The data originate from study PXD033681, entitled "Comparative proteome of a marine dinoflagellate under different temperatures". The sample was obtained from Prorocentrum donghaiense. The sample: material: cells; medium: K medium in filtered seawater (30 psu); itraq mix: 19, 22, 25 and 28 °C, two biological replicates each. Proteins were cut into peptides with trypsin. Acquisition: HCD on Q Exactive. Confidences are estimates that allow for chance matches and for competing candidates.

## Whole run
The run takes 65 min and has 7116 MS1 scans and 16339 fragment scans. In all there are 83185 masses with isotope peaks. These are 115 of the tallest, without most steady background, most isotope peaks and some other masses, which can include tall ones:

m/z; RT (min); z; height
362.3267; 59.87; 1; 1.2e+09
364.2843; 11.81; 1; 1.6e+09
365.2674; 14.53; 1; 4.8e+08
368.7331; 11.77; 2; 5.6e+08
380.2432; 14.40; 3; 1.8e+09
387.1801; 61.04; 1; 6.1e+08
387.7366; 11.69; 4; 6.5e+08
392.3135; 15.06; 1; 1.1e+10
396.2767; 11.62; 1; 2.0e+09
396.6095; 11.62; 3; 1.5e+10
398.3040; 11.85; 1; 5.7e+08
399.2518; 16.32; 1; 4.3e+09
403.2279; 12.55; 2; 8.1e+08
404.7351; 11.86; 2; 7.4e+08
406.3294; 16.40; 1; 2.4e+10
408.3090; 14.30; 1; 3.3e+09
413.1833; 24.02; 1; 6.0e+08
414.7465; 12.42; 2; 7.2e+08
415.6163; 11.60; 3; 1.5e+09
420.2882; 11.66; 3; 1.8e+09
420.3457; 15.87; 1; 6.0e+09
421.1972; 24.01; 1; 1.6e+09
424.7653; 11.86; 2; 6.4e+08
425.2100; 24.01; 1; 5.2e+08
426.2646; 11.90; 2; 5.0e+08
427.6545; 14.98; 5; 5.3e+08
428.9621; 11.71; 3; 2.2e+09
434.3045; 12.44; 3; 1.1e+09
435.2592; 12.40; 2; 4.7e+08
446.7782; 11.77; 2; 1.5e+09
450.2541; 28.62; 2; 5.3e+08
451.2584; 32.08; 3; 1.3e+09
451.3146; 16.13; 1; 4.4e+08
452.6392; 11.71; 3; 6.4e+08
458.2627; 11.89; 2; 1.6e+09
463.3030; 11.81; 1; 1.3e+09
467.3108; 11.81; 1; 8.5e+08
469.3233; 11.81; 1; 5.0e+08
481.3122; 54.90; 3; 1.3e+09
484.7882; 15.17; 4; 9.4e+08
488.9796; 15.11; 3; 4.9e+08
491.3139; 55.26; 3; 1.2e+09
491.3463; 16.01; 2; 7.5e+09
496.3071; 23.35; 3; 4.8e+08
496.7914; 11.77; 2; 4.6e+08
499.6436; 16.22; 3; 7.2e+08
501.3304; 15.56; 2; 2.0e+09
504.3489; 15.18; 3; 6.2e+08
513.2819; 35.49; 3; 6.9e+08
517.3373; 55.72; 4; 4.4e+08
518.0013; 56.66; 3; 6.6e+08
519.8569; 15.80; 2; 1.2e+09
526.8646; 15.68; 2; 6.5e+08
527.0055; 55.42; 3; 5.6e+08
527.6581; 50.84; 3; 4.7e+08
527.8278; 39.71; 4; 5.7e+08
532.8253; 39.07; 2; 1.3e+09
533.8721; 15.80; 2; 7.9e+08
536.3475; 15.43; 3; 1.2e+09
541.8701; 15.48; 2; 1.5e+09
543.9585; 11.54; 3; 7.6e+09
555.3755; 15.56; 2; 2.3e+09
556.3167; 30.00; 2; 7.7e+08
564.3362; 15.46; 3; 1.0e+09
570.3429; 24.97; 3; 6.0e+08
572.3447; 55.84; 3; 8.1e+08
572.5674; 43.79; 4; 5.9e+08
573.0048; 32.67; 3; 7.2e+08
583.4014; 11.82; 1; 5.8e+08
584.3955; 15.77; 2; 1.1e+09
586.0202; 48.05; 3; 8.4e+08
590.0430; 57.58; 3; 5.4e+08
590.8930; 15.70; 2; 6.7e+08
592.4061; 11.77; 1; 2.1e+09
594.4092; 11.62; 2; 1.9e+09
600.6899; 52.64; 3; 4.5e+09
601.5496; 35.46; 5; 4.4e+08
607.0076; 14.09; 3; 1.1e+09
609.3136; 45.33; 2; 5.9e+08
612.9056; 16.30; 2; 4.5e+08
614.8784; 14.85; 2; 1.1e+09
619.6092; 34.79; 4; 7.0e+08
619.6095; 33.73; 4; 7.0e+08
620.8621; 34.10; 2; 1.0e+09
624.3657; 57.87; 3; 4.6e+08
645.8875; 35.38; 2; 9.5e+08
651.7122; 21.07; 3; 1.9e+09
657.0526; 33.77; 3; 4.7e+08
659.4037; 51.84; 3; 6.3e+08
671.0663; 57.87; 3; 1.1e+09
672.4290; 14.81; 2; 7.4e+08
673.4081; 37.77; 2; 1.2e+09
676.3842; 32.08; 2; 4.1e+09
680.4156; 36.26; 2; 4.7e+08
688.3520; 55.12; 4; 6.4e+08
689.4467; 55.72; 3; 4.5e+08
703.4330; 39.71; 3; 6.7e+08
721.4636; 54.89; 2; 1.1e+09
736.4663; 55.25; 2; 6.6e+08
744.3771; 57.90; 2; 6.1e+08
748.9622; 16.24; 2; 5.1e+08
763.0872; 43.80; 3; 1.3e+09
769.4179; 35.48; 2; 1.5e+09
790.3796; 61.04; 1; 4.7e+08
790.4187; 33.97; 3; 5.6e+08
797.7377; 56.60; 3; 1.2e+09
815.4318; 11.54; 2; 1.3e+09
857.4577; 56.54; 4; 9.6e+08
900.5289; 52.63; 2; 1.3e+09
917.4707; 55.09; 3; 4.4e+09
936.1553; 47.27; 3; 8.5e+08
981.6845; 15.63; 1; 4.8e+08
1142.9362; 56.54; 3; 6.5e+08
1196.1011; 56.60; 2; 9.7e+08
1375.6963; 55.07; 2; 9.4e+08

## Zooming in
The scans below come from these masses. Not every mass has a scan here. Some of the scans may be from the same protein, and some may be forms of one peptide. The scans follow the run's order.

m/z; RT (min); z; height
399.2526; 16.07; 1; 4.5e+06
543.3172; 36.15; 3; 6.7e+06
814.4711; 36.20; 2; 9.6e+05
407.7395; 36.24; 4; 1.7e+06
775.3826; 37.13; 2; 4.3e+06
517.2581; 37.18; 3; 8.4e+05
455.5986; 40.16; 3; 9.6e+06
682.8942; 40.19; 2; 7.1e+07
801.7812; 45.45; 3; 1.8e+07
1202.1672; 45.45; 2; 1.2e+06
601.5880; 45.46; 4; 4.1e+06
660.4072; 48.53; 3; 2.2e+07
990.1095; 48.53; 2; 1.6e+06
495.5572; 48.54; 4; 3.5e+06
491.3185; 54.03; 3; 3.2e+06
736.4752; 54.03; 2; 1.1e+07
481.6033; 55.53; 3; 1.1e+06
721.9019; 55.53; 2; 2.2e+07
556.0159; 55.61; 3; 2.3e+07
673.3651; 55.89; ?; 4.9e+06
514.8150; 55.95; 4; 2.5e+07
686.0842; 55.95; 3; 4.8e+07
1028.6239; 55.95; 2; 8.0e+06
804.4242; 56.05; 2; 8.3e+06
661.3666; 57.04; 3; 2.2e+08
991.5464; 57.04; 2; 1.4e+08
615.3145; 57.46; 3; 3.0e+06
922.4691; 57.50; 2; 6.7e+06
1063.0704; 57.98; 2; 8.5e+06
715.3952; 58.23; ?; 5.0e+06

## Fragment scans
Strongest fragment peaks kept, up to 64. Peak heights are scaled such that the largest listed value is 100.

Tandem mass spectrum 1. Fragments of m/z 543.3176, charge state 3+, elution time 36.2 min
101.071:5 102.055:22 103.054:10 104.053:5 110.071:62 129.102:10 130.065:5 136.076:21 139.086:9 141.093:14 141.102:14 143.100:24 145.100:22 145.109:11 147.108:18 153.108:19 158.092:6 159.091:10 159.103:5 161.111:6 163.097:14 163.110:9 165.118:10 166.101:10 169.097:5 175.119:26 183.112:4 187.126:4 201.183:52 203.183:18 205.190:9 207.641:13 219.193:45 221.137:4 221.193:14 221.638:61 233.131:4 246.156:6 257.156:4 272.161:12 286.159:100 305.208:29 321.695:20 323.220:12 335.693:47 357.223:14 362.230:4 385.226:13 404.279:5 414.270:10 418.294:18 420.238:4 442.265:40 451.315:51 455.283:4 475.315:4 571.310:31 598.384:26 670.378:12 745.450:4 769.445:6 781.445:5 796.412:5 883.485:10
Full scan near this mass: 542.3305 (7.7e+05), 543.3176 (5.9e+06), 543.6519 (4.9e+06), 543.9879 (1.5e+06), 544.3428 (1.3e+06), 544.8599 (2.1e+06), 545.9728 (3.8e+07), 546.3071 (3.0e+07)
Match: [iTRAQ8plex]-HEVVNFFK[iTRAQ8plex] 99%
Source protein: Uncharacterized protein (PCOR1329_LOCUS82897, A0ABN9Y6E3, Prorocentrum cordatum)
Peak identities:
imm. E: 102.055
imm. H: 110.071
b1^2: 221.638
b2^2: 286.159
intact tag: 305.208
b3^2: 335.693
b4^2: 385.226
a1: 414.270
b1: 442.265
y1: 451.315
b2: 571.310
y2: 598.384
b3: 670.378
y3: 745.450
b4: 769.445
b5: 883.485

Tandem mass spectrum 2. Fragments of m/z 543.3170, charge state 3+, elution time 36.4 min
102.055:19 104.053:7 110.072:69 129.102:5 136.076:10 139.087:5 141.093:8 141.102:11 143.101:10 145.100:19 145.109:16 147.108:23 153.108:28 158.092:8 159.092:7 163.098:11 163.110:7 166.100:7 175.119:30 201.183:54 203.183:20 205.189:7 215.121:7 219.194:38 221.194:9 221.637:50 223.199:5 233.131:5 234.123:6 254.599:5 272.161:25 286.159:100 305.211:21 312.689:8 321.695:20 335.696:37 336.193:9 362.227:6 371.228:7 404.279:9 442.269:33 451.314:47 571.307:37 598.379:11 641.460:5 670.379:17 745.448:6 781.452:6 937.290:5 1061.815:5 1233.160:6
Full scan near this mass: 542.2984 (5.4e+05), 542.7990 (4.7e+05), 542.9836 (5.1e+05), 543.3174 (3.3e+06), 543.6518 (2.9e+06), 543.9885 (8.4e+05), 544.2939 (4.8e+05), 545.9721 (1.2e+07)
Same precursor as scan 1 and at about the same time. The peaks in common include scan 1's b1^2, b2, b2^2, b3, b3^2, y1, y2 and y3.
Match: [iTRAQ8plex]-HEVVNFFK[iTRAQ8plex] 95%
Source protein: Uncharacterized protein (PCOR1329_LOCUS82897, A0ABN9Y6E3, Prorocentrum cordatum)
Peak identities:
imm. E: 102.055
imm. H: 110.072
b1^2: 221.637
b2^2: 286.159
intact tag: 305.211
b3^2: 335.696
b1: 442.269
y1: 451.314
b2: 571.307
y2: 598.379
b3: 670.379
y3: 745.448

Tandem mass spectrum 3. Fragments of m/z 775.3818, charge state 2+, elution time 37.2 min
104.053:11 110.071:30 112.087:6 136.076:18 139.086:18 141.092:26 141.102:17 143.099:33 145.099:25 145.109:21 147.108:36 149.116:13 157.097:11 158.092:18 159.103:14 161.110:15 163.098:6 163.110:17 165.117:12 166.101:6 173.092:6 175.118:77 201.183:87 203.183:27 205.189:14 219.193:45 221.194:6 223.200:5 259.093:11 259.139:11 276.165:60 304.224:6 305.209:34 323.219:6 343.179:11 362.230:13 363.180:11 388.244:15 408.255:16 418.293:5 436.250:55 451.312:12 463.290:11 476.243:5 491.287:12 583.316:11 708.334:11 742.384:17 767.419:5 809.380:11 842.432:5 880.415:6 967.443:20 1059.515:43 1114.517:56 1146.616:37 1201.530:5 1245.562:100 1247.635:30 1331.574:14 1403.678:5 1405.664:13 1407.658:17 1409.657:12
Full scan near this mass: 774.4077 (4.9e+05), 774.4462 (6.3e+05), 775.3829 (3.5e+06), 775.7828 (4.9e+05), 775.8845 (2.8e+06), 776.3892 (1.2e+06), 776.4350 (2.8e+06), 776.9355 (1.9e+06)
Match: [iTRAQ8plex]-MFSATMTAETR 99%
Source protein: RNA helicase (PCOR1329_LOCUS55452, A0ABN9V7N2, Prorocentrum cordatum)
Peak identities:
imm. M: 104.053
imm. R-17: 112.087
y1-17: 158.092
y1: 175.118
y2-17: 259.139
y2: 276.165
intact tag: 305.209
a1: 408.255
b1: 436.250
y4: 476.243
b2: 583.316
y6: 708.334
y7: 809.380
b5: 842.432
y8: 880.415
y9: 967.443
y10: 1114.517

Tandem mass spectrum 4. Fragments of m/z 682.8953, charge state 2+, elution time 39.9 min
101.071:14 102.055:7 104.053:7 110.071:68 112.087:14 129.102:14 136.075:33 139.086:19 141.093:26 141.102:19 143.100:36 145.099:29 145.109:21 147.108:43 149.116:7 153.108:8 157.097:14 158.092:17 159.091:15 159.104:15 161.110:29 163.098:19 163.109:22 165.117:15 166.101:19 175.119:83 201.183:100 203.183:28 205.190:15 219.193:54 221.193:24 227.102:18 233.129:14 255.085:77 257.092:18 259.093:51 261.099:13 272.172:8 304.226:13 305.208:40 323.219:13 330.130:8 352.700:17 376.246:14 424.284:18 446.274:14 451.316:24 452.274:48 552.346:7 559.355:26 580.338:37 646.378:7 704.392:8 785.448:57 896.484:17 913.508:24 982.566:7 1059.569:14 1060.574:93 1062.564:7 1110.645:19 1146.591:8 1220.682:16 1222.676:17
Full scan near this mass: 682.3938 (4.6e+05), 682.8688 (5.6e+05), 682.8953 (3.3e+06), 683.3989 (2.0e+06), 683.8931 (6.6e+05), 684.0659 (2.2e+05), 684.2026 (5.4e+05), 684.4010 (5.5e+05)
Match: [iTRAQ8plex]-FQPELGTLR 85%
Source protein: Uncharacterized protein (PCOR1329_LOCUS25651, A0ABN9S7D1, Prorocentrum cordatum)
Peak identities:
imm. Q: 101.071
imm. E: 102.055
imm. R-17: 112.087
y1-17: 158.092
y1: 175.119
a1: 424.284
y4: 446.274
a2: 552.346
y5: 559.355
b2: 580.338
y7: 785.448
y8-17: 896.484
y8: 913.508
b7-18: 1059.569

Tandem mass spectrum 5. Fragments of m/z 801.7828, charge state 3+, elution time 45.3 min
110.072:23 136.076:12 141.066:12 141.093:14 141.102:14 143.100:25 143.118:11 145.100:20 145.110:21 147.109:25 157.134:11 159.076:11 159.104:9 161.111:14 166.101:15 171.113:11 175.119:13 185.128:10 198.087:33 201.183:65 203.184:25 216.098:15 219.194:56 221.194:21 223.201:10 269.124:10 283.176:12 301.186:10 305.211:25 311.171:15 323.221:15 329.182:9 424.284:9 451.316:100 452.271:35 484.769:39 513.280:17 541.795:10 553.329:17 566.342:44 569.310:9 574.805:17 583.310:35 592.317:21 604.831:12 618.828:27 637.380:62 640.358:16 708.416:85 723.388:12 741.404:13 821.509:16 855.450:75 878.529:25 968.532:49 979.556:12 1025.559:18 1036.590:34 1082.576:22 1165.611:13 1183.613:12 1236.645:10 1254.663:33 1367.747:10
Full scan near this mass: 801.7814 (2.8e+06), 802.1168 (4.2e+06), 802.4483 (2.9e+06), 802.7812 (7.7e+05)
Match: [iTRAQ8plex]-FTSTNLGGTAIGTGIAADK[iTRAQ8plex] 99%
Source protein: Aspartate ammonia-lyase (PCOR1329_LOCUS72505, A0ABN9X2V7, Prorocentrum cordatum)
Peak identities:
internal GT-18: 141.066
internal LG-28: 143.118
internal AI-28: 157.134
internal GT: 159.076
internal LG: 171.113
internal AI: 185.128
internal TN-18: 198.087
internal TN: 216.098
intact tag: 305.211
internal TNL-18: 311.171
internal TNL: 329.182
a1: 424.284
y1: 451.316
b2: 553.329
y2: 566.342
y3: 637.380
b3: 640.358
y4: 708.416
b4-18: 723.388
b4: 741.404
y5: 821.509
b5: 855.450
y6: 878.529
b6: 968.532
y7: 979.556
b7: 1025.559
y8: 1036.590
b8: 1082.576
b9-18: 1165.611
b9: 1183.613
b10-18: 1236.645
b10: 1254.663
b11: 1367.747

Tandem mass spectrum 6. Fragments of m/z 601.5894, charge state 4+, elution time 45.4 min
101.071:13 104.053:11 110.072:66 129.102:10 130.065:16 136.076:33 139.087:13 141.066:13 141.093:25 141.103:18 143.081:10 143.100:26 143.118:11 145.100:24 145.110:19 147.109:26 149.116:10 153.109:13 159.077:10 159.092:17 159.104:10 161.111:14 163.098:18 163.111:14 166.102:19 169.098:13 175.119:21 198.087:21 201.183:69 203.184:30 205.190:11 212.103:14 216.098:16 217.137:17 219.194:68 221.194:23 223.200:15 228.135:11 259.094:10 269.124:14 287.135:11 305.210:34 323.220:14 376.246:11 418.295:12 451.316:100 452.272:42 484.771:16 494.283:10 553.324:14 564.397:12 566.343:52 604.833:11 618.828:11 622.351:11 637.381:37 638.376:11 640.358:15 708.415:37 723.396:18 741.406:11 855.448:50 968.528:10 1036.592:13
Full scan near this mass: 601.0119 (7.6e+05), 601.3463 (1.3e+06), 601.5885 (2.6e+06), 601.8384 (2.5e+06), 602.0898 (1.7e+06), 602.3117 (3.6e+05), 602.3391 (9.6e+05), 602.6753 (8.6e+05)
The same neutral mass as scan 5, in a different charge state and at about the same time. Shared peaks include scan 5's b4, b5, b6, y1, y2, y3, y4 and y8.
Match: [iTRAQ8plex]-FTSTNLGGTAIGTGIAADK[iTRAQ8plex] 99%
Source protein: Aspartate ammonia-lyase (PCOR1329_LOCUS72505, A0ABN9X2V7, Prorocentrum cordatum)
Peak identities:
internal GGT-18: 198.087
internal GGT: 216.098
internal LGG: 228.135
internal GGTA: 287.135
intact tag: 305.210
y1: 451.316
b2: 553.324
y2: 566.343
b3-18: 622.351
y3: 637.381
b3: 640.358
y4: 708.415
b4-18: 723.396
b4: 741.406
b5: 855.448
b6: 968.528
y8: 1036.592

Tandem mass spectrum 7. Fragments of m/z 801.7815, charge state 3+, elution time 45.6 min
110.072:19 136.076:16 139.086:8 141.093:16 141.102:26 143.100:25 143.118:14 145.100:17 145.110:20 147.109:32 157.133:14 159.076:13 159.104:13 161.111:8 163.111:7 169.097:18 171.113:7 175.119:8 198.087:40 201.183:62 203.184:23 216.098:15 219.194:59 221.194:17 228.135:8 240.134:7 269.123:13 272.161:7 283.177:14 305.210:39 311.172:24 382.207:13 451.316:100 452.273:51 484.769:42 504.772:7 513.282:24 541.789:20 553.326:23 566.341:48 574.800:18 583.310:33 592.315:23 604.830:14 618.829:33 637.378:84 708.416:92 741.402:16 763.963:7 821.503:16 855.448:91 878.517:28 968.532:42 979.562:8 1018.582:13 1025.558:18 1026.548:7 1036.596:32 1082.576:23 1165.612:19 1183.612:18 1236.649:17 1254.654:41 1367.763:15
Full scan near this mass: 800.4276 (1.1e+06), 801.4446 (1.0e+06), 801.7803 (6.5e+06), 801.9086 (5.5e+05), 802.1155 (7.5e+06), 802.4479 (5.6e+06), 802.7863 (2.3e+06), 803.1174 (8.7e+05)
Same precursor as scan 5 and at about the same time. Shared peaks include that scan's y1, y2, y3, y4, y5, y6, y7 and y8.
Match: [iTRAQ8plex]-FTSTNLGGTAIGTGIAADK[iTRAQ8plex] 99%
Source protein: Aspartate ammonia-lyase (PCOR1329_LOCUS72505, A0ABN9X2V7, Prorocentrum cordatum)
Peak identities:
internal LG-28: 143.118
internal GT: 159.076
internal LG: 171.113
internal TN-18: 198.087
internal TN: 216.098
internal NL: 228.135
internal IGT: 272.161
intact tag: 305.210
y1: 451.316
b1: 452.273
b2: 553.326
y2: 566.341
y3: 637.378
y4: 708.416
b4: 741.402
y5: 821.503
b5: 855.448
y6: 878.517
b6: 968.532
y7: 979.562
y8-18: 1018.582
b7: 1025.558
y8: 1036.596
b8: 1082.576
b9-18: 1165.612
b9: 1183.612
b10-18: 1236.649
b10: 1254.654
b11: 1367.763

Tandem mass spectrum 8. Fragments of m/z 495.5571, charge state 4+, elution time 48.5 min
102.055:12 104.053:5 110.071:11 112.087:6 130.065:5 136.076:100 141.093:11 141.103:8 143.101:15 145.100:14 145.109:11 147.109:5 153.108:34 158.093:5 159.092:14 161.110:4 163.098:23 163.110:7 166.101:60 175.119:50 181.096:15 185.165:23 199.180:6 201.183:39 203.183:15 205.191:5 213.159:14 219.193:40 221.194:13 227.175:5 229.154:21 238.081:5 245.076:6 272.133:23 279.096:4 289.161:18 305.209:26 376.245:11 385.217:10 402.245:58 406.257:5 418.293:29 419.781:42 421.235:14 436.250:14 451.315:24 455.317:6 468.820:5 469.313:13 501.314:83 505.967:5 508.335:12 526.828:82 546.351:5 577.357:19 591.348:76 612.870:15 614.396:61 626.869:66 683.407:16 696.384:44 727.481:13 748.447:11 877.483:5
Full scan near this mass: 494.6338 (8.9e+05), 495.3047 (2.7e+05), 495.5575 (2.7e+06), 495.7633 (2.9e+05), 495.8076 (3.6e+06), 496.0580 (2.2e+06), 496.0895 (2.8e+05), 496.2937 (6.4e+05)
Match: [iTRAQ8plex]-TK[iTRAQ8plex]VDEALLVLNR 99%
Source protein: PABC domain-containing protein (PCOR1329_LOCUS16795, A0ABN9R4E1, Prorocentrum cordatum)
Peak identities:
imm. E: 102.055
imm. R-17: 112.087
y1-17: 158.093
y1: 175.119
internal LV-28: 185.165
internal LL-28: 199.180
internal LV: 213.159
internal LL: 227.175
internal DE: 245.076
y2-17: 272.133
y2: 289.161
intact tag: 305.209
y3-17: 385.217
y3: 402.245
b1: 406.257
b2^2: 419.781
b3^2: 469.313
y4: 501.314
b4^2: 526.828
b5^2: 591.348
y5: 614.396
b6^2: 626.869
b7^2: 683.407
y6: 727.481

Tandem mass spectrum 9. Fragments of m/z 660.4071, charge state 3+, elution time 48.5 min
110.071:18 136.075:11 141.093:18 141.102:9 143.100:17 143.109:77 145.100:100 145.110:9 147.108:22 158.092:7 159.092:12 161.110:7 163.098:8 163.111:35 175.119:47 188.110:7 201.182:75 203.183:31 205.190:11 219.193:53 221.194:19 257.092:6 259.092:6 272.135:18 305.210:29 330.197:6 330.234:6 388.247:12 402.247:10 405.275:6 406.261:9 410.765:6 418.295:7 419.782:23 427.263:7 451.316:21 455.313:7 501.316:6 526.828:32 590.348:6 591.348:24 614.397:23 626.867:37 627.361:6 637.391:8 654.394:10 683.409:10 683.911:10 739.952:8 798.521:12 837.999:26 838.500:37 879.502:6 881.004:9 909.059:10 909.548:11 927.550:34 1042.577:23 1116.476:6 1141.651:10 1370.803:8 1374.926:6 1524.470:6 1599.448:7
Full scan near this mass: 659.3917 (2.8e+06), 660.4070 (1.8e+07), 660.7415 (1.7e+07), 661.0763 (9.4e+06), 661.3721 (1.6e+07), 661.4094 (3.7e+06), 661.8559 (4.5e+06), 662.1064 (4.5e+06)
Same neutral mass as scan 8, at another charge and at about the same time. Shared peaks include that scan's b4^2, b5^2, b6^2, b7^2, y1, y3, y4 and y5.
Match: [iTRAQ8plex]-TK[iTRAQ8plex]VDEALLVLNR 99%
Source protein: PABC domain-containing protein (PCOR1329_LOCUS16795, A0ABN9R4E1, Prorocentrum cordatum)
Peak identities:
y1-17: 158.092
y1: 175.119
y2-17: 272.135
intact tag: 305.210
y3: 402.247
b1: 406.261
b2^2: 419.782
y4: 501.316
b4^2: 526.828
b5^2: 591.348
y5: 614.397
b6^2: 626.867
p-18^3: 654.394
b7^2: 683.409
b7^2 iso1: 683.911
b8^2: 739.952
y7: 798.521
y8-18: 909.548
y8: 927.550
y9: 1042.577
y10: 1141.651

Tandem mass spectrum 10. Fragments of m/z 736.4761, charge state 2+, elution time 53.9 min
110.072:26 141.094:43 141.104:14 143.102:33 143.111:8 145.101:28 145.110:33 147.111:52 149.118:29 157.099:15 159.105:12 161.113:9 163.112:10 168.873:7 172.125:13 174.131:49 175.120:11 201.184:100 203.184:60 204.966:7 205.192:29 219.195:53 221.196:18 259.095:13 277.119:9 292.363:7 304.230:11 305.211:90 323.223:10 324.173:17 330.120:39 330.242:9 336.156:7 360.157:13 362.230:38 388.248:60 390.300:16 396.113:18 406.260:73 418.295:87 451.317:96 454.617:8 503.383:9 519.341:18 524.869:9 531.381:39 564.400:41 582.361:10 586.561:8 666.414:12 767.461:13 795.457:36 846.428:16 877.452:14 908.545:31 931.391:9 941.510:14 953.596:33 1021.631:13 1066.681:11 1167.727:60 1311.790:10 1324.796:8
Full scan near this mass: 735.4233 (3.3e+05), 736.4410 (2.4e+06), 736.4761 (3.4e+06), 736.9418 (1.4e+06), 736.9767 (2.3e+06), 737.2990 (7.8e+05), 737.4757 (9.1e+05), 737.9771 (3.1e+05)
Match: [iTRAQ8plex]-TIFEIIK[iTRAQ8plex] 90%
Source protein: 60S acidic ribosomal protein P2 (PCOR1329_LOCUS49997, A0ABN9UPZ1, Prorocentrum cordatum)
Peak identities:
intact tag: 305.211
b1: 406.260
y1: 451.317
b2: 519.341
y2: 564.400
b3: 666.414
a4: 767.461
b4: 795.457
b5: 908.545
y5: 953.596
b6: 1021.631
y6: 1066.681

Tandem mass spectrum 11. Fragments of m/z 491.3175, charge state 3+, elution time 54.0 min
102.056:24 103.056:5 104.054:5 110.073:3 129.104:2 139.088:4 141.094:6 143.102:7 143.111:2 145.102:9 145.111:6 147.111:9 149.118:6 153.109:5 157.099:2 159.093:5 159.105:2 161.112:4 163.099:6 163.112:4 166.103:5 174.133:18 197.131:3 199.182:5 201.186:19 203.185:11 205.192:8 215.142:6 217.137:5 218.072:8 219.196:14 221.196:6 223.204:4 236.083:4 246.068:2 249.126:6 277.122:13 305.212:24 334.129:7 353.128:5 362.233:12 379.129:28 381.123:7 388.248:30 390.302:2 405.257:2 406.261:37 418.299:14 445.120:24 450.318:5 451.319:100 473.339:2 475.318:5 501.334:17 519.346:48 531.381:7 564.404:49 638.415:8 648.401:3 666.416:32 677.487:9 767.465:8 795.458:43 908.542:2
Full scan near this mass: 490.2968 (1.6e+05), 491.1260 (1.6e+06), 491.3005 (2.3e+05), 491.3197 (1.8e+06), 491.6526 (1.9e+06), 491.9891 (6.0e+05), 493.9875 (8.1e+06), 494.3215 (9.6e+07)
The same neutral mass as scan 10, at another charge and at about the same time. Recurring here: that scan's b1, b2, b3, b4, b5, y1 and y2.
Match: [iTRAQ8plex]-TIFEIIK[iTRAQ8plex] 99%
Source protein: 60S acidic ribosomal protein P2 (PCOR1329_LOCUS49997, A0ABN9UPZ1, Prorocentrum cordatum)
Peak identities:
imm. E: 102.056
internal FE-28: 249.126
internal FE: 277.122
intact tag: 305.212
b1: 406.261
y1: 451.319
b2-18: 501.334
b2: 519.346
y2: 564.404
a3: 638.415
b3-18: 648.401
b3: 666.416
y3: 677.487
a4: 767.465
b4: 795.458
b5: 908.542

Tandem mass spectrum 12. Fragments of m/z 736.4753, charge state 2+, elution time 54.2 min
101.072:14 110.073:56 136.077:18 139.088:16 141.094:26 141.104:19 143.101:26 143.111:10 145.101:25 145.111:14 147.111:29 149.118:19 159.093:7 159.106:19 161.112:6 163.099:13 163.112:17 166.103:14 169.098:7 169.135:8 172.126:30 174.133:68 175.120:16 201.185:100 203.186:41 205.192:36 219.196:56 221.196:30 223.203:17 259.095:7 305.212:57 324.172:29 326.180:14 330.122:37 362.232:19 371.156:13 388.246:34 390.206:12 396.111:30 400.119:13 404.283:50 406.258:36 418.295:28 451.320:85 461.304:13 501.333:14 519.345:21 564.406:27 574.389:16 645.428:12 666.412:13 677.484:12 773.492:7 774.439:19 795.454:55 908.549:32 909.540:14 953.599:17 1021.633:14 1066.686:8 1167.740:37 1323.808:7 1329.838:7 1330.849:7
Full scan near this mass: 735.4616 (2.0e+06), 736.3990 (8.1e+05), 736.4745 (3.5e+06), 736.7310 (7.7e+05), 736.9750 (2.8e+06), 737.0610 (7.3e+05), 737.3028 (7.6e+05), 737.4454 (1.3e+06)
Same precursor as scan 10 and at about the same time. Shared peaks include that scan's b3, b4, b5, b6, y1, y2, y5 and y6.
Match: [iTRAQ8plex]-TIFEIIK[iTRAQ8plex] 90%
Source protein: 60S acidic ribosomal protein P2 (PCOR1329_LOCUS49997, A0ABN9UPZ1, Prorocentrum cordatum)
Peak identities:
intact tag: 305.212
internal IFE: 390.206
b1: 406.258
y1: 451.320
b2-18: 501.333
b2: 519.345
y2: 564.406
b3: 666.412
y3: 677.484
b4: 795.454
b5: 908.549
y5: 953.599
b6: 1021.633
y6: 1066.686

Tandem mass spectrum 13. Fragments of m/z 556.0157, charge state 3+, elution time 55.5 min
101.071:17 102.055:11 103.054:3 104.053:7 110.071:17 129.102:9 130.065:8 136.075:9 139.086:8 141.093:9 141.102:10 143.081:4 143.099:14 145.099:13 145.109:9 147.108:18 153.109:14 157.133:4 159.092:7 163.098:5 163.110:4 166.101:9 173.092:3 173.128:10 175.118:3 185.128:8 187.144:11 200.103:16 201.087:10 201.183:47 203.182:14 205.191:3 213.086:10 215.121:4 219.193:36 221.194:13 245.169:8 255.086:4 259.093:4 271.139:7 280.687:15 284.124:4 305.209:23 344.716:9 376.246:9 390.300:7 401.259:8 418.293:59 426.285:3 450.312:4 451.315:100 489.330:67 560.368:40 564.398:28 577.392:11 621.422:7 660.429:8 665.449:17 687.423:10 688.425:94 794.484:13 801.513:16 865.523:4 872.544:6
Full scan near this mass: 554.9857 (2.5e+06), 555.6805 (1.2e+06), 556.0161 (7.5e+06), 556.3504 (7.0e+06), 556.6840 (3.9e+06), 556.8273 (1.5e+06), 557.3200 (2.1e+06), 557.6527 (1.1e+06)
Match: [iTRAQ8plex]-IAAQLAETLK[iTRAQ8plex] 99%
Source protein: ABC transporter domain-containing protein (PCOR1329_LOCUS52773, A0ABN9UY35, Prorocentrum cordatum)
Peak identities:
imm. Q: 101.071
imm. E: 102.055
internal AA: 143.081
internal LA-28: 157.133
internal AE-28: 173.092
internal LA: 185.128
internal AQ: 200.103
internal AE: 201.087
internal AAQ: 271.139
intact tag: 305.209
a1: 390.300
b1: 418.293
y1: 451.315
b2: 489.330
b3: 560.368
y2: 564.398
a4: 660.429
y3: 665.449
b4: 688.425
y4: 794.484
b5: 801.513
y5: 865.523
b6: 872.544

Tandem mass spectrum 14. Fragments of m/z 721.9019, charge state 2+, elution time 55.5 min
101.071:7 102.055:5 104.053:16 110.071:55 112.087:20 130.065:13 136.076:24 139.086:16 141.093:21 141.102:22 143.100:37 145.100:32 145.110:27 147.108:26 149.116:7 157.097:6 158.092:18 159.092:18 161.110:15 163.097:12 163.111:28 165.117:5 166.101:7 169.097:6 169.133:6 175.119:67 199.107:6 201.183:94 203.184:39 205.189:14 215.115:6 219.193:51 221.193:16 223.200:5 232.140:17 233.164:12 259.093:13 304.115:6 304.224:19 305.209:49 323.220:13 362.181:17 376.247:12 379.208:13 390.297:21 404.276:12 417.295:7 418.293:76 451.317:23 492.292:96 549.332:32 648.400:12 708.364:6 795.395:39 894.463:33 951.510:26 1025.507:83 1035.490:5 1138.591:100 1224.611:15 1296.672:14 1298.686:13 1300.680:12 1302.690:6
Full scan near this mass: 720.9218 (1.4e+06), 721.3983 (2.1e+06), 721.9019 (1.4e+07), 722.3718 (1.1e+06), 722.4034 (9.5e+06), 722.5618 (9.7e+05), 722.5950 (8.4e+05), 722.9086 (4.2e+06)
Match: [iTRAQ8plex]-IMVSTDLFGR 99%
Source protein: RNA helicase (PCOR1329_LOCUS55452, A0ABN9V7N2, Prorocentrum cordatum)
Peak identities:
imm. M: 104.053
imm. R-17: 112.087
y1-17: 158.092
y1: 175.119
y2-17: 215.115
y2: 232.140
internal STD: 304.115
intact tag: 305.209
y3-17: 362.181
y3: 379.208
a1: 390.297
b1: 418.293
y4: 492.292
b2: 549.332
b3: 648.400
y6: 708.364
y7: 795.395
y8: 894.463
b6: 951.510
y9: 1025.507

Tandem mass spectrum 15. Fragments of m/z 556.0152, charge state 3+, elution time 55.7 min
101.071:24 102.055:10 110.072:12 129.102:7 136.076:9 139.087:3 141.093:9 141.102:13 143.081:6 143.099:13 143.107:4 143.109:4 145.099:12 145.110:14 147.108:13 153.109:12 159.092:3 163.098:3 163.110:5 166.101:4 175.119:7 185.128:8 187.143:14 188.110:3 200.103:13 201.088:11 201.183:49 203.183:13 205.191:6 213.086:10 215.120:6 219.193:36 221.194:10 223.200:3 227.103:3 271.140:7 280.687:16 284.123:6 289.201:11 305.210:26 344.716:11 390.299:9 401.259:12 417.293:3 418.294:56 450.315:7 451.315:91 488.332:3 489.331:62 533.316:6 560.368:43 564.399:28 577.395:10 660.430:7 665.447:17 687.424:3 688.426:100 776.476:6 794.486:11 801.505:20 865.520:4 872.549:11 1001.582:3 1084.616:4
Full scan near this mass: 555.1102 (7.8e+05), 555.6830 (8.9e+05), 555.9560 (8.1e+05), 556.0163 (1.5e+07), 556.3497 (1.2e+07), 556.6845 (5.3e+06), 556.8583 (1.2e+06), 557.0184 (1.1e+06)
Same precursor as scan 13 and at about the same time. Shared peaks include scan 13's b4, b5, b6, y1, y2, y3, y4 and y5.
Match: [iTRAQ8plex]-IAAQLAETLK[iTRAQ8plex] 99%
Source protein: ABC transporter domain-containing protein (PCOR1329_LOCUS52773, A0ABN9UY35, Prorocentrum cordatum)
Peak identities:
imm. Q: 101.071
imm. E: 102.055
internal AA: 143.081
internal LA: 185.128
internal AQ: 200.103
internal AE: 201.088
internal AAQ: 271.140
intact tag: 305.210
a1: 390.299
b1: 418.294
y1: 451.315
b2: 489.331
b3: 560.368
y2: 564.399
a4: 660.430
y3: 665.447
b4: 688.426
y4-18: 776.476
y4: 794.486
b5: 801.505
y5: 865.520
b6: 872.549
b7: 1001.582
b8-18: 1084.616

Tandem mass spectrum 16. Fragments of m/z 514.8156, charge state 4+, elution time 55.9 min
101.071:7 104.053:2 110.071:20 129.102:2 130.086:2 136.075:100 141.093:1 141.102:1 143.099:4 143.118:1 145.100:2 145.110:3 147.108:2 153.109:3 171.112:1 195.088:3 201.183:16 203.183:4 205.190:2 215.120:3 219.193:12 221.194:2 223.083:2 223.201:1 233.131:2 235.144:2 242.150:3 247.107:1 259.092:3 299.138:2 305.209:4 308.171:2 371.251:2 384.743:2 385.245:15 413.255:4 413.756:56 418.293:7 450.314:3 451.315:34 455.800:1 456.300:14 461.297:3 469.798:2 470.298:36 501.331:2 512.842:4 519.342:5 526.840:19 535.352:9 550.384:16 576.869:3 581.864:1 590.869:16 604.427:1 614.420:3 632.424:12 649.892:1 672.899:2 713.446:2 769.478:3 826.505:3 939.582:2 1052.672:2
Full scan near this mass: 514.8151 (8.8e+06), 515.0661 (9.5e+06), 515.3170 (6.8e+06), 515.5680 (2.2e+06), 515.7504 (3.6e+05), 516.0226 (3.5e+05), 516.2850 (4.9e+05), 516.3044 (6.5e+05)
Match: [iTRAQ8plex]-LTLHGLLQYYVK[iTRAQ8plex] 99%
Source protein: RNA helicase (PCOR1329_LOCUS55452, A0ABN9V7N2, Prorocentrum cordatum)
Peak identities:
imm. Q: 101.071
imm. H: 110.071
imm. Y: 136.075
internal GL-28: 143.118
internal GL: 171.112
internal HG: 195.088
internal LQ: 242.150
intact tag: 305.209
internal LHG: 308.171
b4^2: 385.245
b5^2: 413.756
b1: 418.293
y1: 451.315
b6-18^2: 461.297
b6^2: 470.298
b2-18: 501.331
b2: 519.342
b7^2: 526.840
y2: 550.384
b8-18^2: 581.864
b8^2: 590.869
a3: 604.427
b3-18: 614.420
b3: 632.424
y3: 713.446
b4: 769.478
b5: 826.505
b6: 939.582
b7: 1052.672

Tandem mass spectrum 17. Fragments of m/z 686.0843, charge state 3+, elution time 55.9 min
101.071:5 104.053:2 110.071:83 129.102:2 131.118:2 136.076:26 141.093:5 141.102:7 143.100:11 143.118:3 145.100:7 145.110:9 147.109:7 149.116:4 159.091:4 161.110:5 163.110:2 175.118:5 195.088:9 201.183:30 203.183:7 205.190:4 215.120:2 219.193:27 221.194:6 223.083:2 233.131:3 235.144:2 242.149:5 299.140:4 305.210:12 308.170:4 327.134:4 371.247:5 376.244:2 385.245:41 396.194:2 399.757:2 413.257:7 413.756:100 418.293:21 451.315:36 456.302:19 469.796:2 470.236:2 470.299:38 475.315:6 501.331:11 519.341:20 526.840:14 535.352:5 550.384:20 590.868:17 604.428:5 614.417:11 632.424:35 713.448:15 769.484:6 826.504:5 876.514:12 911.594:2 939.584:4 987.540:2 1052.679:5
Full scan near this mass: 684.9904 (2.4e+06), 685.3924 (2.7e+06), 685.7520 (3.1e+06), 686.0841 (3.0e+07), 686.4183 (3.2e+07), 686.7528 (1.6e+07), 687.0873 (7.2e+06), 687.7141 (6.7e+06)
The same neutral mass as scan 16, at another charge and at about the same time. Shared peaks include that scan's b6, b6^2, b7, b7^2, b8^2, y1, y2 and y3.
Match: [iTRAQ8plex]-LTLHGLLQYYVK[iTRAQ8plex] 99%
Source protein: RNA helicase (PCOR1329_LOCUS55452, A0ABN9V7N2, Prorocentrum cordatum)
Peak identities:
imm. Q: 101.071
imm. H: 110.071
imm. Y: 136.076
internal HG: 195.088
internal LQ: 242.149
internal YY-28: 299.140
intact tag: 305.210
internal LHG: 308.170
internal YY: 327.134
b4-18^2: 376.244
b4^2: 385.245
b5^2: 413.756
b1: 418.293
y1: 451.315
b6^2: 470.299
b2-18: 501.331
b2: 519.341
b7^2: 526.840
y2: 550.384
b8^2: 590.868
a3: 604.428
b3-18: 614.417
b3: 632.424
y3: 713.448
b4: 769.484
b5: 826.504
y4: 876.514
a6: 911.594
b6: 939.584
y5-17: 987.540
b7: 1052.679

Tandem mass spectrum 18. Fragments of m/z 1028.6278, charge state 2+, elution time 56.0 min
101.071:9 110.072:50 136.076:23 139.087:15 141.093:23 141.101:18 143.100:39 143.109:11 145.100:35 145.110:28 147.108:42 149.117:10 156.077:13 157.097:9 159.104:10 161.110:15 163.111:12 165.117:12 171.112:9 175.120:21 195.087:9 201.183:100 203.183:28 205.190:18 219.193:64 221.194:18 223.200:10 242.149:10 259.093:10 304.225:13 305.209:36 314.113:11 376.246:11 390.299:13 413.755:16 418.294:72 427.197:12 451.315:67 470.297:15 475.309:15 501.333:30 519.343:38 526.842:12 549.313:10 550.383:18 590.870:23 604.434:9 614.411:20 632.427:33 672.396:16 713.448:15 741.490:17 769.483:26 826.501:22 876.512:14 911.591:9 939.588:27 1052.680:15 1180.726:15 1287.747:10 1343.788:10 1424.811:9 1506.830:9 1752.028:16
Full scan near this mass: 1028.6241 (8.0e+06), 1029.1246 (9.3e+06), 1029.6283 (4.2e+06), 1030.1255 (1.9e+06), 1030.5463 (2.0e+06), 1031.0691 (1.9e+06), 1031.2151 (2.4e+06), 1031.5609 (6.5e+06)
The same neutral mass as scan 16, at another charge and at about the same time. Recurring here: scan 16's b6, b6^2, b7, b7^2, b8^2, y1, y2 and y3.
Match: [iTRAQ8plex]-LTLHGLLQYYVK[iTRAQ8plex] 90%
Source protein: RNA helicase (PCOR1329_LOCUS55452, A0ABN9V7N2, Prorocentrum cordatum)
Peak identities:
imm. Q: 101.071
imm. H: 110.072
imm. Y: 136.076
internal GL: 171.112
internal HG: 195.087
internal LQ: 242.149
intact tag: 305.209
a1: 390.299
b1: 418.294
y1: 451.315
b6^2: 470.297
b2-18: 501.333
b2: 519.343
b7^2: 526.842
y2: 550.383
b8^2: 590.870
a3: 604.434
b3-18: 614.411
b3: 632.427
b9^2: 672.396
y3: 713.448
a4: 741.490
b4: 769.483
b5: 826.501
y4: 876.512
a6: 911.591
b6: 939.588
b7: 1052.680
b8: 1180.726
y8: 1287.747
b9: 1343.788
y9: 1424.811
b10: 1506.830

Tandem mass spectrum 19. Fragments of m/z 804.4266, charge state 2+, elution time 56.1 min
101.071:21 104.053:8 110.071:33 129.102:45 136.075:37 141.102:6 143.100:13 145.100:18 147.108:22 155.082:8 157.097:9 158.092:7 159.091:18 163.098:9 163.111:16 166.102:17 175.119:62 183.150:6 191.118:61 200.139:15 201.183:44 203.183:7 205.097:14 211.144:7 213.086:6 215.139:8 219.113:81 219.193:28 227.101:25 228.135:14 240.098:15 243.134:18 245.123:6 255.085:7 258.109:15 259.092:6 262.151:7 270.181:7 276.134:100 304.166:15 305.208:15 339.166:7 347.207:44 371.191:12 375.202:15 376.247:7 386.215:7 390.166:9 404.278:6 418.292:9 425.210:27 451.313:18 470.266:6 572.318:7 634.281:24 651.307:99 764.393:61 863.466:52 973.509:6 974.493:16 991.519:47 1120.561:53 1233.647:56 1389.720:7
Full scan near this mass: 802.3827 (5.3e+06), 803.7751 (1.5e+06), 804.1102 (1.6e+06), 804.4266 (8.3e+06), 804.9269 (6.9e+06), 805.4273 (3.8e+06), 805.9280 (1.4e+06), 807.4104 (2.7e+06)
Match: AFGVLEQVLPEYSR 99%
Source protein: ABC transporter domain-containing protein (PCOR1329_LOCUS52773, A0ABN9UY35, Prorocentrum cordatum)
Peak identities:
imm. Q: 101.071
internal GV-28: 129.102
imm. Y: 136.075
internal GV: 157.097
y1-17: 158.092
y1: 175.119
internal LP-28: 183.150
a2: 191.118
internal QV-28: 200.139
internal FG: 205.097
internal LP: 211.144
internal LE-28: 215.139
b2: 219.113
internal PE: 227.101
internal QV: 228.135
internal EQ-18: 240.098
internal LE: 243.134
y2-17: 245.123
internal EQ: 258.109
y2: 262.151
internal GVL: 270.181
b3: 276.134
internal FGV: 304.166
a4: 347.207
internal LEQ: 371.191
b4: 375.202
internal PEY: 390.166
y3: 425.210
y5-17: 634.281
y5: 651.307
y6: 764.393
y7: 863.466
y8-18: 973.509
y8-17: 974.493
y8: 991.519
y9: 1120.561
y10: 1233.647

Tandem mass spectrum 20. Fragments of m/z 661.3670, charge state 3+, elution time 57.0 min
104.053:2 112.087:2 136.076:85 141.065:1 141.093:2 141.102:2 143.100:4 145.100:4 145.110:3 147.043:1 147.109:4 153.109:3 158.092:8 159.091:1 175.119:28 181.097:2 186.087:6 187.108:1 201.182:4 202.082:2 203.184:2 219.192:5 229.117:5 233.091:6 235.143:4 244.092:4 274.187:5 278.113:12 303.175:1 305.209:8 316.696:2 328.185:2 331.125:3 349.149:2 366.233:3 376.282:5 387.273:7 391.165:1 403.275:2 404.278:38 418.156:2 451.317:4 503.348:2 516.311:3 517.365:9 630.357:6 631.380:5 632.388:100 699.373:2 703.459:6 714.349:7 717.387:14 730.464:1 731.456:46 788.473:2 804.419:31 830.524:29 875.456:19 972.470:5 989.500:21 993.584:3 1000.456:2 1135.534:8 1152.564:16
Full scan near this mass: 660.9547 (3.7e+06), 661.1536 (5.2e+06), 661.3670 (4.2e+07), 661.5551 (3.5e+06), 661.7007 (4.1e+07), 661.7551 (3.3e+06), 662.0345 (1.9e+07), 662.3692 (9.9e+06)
Match: [iTRAQ8plex]-VLDVVYNASSNELVR 99%
Source protein: 40S ribosomal protein S8 (PCOR1329_LOCUS50111, A0ABN9UNF4, Prorocentrum cordatum)
Peak identities:
imm. R-17: 112.087
imm. Y: 136.076
y1-17: 158.092
y1: 175.119
internal NA: 186.087
internal SN: 202.082
internal LD: 229.117
internal NE: 244.092
y2: 274.187
internal YN: 278.113
intact tag: 305.209
internal LDV: 328.185
internal SNE: 331.125
internal YNA: 349.149
a1: 376.282
y3: 387.273
b1: 404.278
internal SSNE: 418.156
y4: 516.311
b2: 517.365
y5: 630.357
b3: 632.388
y6-18: 699.373
y6: 717.387
b4: 731.456
y7: 804.419
b5: 830.524
y8: 875.456
y9-17: 972.470
y9: 989.500
b6: 993.584
y10-17: 1135.534
y10: 1152.564

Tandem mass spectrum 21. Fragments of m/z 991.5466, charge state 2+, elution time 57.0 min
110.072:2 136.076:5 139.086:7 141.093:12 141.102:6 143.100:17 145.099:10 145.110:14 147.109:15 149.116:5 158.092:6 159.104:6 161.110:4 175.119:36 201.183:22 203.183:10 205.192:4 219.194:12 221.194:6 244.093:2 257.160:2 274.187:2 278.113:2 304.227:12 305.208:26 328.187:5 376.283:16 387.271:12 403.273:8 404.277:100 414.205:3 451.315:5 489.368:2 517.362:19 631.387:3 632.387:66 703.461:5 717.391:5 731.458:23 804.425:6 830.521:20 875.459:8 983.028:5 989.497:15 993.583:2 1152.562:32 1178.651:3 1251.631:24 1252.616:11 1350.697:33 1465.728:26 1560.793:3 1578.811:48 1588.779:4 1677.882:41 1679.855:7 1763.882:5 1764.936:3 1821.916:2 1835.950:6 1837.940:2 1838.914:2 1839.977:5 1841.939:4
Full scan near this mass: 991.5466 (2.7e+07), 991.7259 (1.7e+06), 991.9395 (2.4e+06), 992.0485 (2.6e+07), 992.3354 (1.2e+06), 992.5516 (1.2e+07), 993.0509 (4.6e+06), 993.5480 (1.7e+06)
Same neutral mass as scan 20, at another charge and at about the same time. The peaks in common include that scan's y1, y2, y3, y6, y7, y8, y9 and y10.
Match: [iTRAQ8plex]-VLDVVYNASSNELVR 99%
Source protein: 40S ribosomal protein S8 (PCOR1329_LOCUS50111, A0ABN9UNF4, Prorocentrum cordatum)
Peak identities:
imm. Y: 136.076
y1-17: 158.092
y1: 175.119
internal NE: 244.093
y2-17: 257.160
y2: 274.187
internal YN: 278.113
internal LDV: 328.187
a1: 376.283
y3: 387.271
b1: 404.277
a2: 489.368
b2: 517.362
b3: 632.387
a4: 703.461
y6: 717.391
b4: 731.458
y7: 804.425
b5: 830.521
y8: 875.459
p-17^2: 983.028
y9: 989.497
b6: 993.583
y10: 1152.562
y11: 1251.631
y12: 1350.697
y13: 1465.728
y14-18: 1560.793
y14: 1578.811

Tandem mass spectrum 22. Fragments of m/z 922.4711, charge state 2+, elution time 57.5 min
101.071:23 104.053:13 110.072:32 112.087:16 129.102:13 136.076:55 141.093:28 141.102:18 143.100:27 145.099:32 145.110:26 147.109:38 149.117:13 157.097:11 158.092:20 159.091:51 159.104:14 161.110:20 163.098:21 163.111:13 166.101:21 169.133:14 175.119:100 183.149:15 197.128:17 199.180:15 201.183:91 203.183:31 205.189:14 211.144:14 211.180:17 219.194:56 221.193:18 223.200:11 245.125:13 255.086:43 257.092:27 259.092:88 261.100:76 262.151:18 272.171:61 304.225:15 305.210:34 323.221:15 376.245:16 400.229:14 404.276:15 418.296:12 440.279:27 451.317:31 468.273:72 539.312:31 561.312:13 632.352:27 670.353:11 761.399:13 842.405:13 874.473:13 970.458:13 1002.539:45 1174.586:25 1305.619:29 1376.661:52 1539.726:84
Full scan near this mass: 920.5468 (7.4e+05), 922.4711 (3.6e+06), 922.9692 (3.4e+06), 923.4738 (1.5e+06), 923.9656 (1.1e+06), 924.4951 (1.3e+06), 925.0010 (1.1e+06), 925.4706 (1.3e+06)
Match: [iTRAQ8plex]-YAMGDQIEAWLSR 99%
Source protein: RNA cytidine acetyltransferase (PCOR1329_LOCUS4731, A0ABN9PP44, Prorocentrum cordatum)
Peak identities:
imm. Q: 101.071
imm. M: 104.053
imm. R-17: 112.087
imm. Y: 136.076
y1-17: 158.092
imm. W: 159.091
y1: 175.119
y2-17: 245.125
y2: 262.151
intact tag: 305.210
a1: 440.279
b1: 468.273
b2: 539.312
y4: 561.312
y5: 632.352
b3: 670.353
y6: 761.399
b5: 842.405
y7: 874.473
b6: 970.458
y8: 1002.539
y10: 1174.586
y11: 1305.619
y12: 1376.661

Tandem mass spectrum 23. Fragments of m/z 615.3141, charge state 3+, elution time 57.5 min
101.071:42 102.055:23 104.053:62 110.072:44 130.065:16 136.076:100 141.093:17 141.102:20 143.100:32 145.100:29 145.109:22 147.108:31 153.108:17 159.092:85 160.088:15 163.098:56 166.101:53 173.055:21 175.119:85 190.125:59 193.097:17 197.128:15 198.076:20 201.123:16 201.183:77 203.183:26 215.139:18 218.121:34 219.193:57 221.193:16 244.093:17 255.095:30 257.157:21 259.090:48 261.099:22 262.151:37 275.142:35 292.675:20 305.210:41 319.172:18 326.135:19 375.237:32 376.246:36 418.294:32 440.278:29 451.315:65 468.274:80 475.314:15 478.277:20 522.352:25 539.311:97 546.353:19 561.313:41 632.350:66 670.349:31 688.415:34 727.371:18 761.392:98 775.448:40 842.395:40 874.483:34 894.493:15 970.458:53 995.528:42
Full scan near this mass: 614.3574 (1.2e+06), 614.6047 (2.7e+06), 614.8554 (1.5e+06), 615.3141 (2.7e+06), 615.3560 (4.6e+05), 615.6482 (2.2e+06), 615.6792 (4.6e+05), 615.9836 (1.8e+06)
Same neutral mass as scan 22, at another charge and at about the same time. Shared peaks include scan 22's b5, b6, y1, y2, y4, y5, y6 and y7.
Match: [iTRAQ8plex]-YAMGDQIEAWLSR 99%
Source protein: RNA cytidine acetyltransferase (PCOR1329_LOCUS4731, A0ABN9PP44, Prorocentrum cordatum)
Peak identities:
imm. Q: 101.071
imm. E: 102.055
imm. M: 104.053
imm. Y: 136.076
imm. W: 159.092
internal GD: 173.055
y1: 175.119
internal LS: 201.123
internal DQ: 244.093
y2: 262.151
intact tag: 305.210
y3: 375.237
a1: 440.278
b1: 468.274
b2: 539.311
y4: 561.313
y5: 632.350
b3: 670.349
b4: 727.371
y6: 761.392
b5: 842.395
y7: 874.483
b6: 970.458

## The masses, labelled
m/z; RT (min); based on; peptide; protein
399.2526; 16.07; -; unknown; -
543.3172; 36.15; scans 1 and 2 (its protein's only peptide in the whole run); [iTRAQ8plex]-HEVVNFFK[iTRAQ8plex]; Uncharacterized protein (A0ABN9Y6E3) (rests on one peptide)
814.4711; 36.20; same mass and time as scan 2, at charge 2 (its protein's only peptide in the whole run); [iTRAQ8plex]-HEVVNFFK[iTRAQ8plex]; Uncharacterized protein (A0ABN9Y6E3) (rests on one peptide)
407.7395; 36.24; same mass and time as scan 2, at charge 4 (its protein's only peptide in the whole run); [iTRAQ8plex]-HEVVNFFK[iTRAQ8plex]; Uncharacterized protein (A0ABN9Y6E3) (rests on one peptide)
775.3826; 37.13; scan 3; [iTRAQ8plex]-MFSATMTAETR; RNA helicase (A0ABN9V7N2)
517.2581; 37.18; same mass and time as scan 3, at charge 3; [iTRAQ8plex]-MFSATMTAETR; RNA helicase (A0ABN9V7N2)
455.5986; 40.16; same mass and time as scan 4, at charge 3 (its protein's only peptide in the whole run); [iTRAQ8plex]-FQPELGTLR; Uncharacterized protein (A0ABN9S7D1) (rests on one peptide)
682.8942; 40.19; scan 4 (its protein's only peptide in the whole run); [iTRAQ8plex]-FQPELGTLR; Uncharacterized protein (A0ABN9S7D1) (rests on one peptide)
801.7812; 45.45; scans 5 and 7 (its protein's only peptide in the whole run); [iTRAQ8plex]-FTSTNLGGTAIGTGIAADK[iTRAQ8plex]; Aspartate ammonia-lyase (A0ABN9X2V7) (rests on one peptide)
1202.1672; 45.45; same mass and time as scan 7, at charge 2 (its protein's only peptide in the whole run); [iTRAQ8plex]-FTSTNLGGTAIGTGIAADK[iTRAQ8plex]; Aspartate ammonia-lyase (A0ABN9X2V7) (rests on one peptide)
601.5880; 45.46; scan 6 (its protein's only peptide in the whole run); [iTRAQ8plex]-FTSTNLGGTAIGTGIAADK[iTRAQ8plex]; Aspartate ammonia-lyase (A0ABN9X2V7) (rests on one peptide)
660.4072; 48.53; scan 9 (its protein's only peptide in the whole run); [iTRAQ8plex]-TK[iTRAQ8plex]VDEALLVLNR; PABC domain-containing protein (A0ABN9R4E1) (rests on one peptide)
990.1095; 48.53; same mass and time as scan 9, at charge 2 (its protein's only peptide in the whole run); [iTRAQ8plex]-TK[iTRAQ8plex]VDEALLVLNR; PABC domain-containing protein (A0ABN9R4E1) (rests on one peptide)
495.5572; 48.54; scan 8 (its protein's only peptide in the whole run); [iTRAQ8plex]-TK[iTRAQ8plex]VDEALLVLNR; PABC domain-containing protein (A0ABN9R4E1) (rests on one peptide)
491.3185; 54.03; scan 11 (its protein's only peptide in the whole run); [iTRAQ8plex]-TIFEIIK[iTRAQ8plex]; 60S acidic ribosomal protein P2 (A0ABN9UPZ1) (rests on one peptide)
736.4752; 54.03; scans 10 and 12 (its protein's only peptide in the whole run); [iTRAQ8plex]-TIFEIIK[iTRAQ8plex]; 60S acidic ribosomal protein P2 (A0ABN9UPZ1) (rests on one peptide)
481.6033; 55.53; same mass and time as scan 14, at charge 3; [iTRAQ8plex]-IMVSTDLFGR; RNA helicase (A0ABN9V7N2)
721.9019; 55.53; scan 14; [iTRAQ8plex]-IMVSTDLFGR; RNA helicase (A0ABN9V7N2)
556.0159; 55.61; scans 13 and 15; [iTRAQ8plex]-IAAQLAETLK[iTRAQ8plex]; ABC transporter domain-containing protein (A0ABN9UY35)
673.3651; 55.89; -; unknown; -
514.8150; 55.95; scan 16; [iTRAQ8plex]-LTLHGLLQYYVK[iTRAQ8plex]; RNA helicase (A0ABN9V7N2)
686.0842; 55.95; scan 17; [iTRAQ8plex]-LTLHGLLQYYVK[iTRAQ8plex]; RNA helicase (A0ABN9V7N2)
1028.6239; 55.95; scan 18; [iTRAQ8plex]-LTLHGLLQYYVK[iTRAQ8plex]; RNA helicase (A0ABN9V7N2)
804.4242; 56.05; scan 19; AFGVLEQVLPEYSR; ABC transporter domain-containing protein (A0ABN9UY35)
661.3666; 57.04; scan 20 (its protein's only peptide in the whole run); [iTRAQ8plex]-VLDVVYNASSNELVR; 40S ribosomal protein S8 (A0ABN9UNF4) (rests on one peptide)
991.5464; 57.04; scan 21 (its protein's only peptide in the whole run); [iTRAQ8plex]-VLDVVYNASSNELVR; 40S ribosomal protein S8 (A0ABN9UNF4) (rests on one peptide)
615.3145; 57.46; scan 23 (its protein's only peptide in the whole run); [iTRAQ8plex]-YAMGDQIEAWLSR; RNA cytidine acetyltransferase (A0ABN9PP44) (rests on one peptide)
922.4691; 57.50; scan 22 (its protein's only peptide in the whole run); [iTRAQ8plex]-YAMGDQIEAWLSR; RNA cytidine acetyltransferase (A0ABN9PP44) (rests on one peptide)
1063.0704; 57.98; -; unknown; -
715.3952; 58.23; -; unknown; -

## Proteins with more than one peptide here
- Scans 3, 14, 16, 17 and 18: 3 peptides of RNA helicase (PCOR1329_LOCUS55452, A0ABN9V7N2, Prorocentrum cordatum). These scans cover residues 220-230, 251-262 and 351-360 of its 437 residues.
- Scans 13, 15 and 19: 2 peptides of ABC transporter domain-containing protein (PCOR1329_LOCUS52773, A0ABN9UY35, Prorocentrum cordatum). These scans cover residues 267-280 and 637-646 of its 985 residues.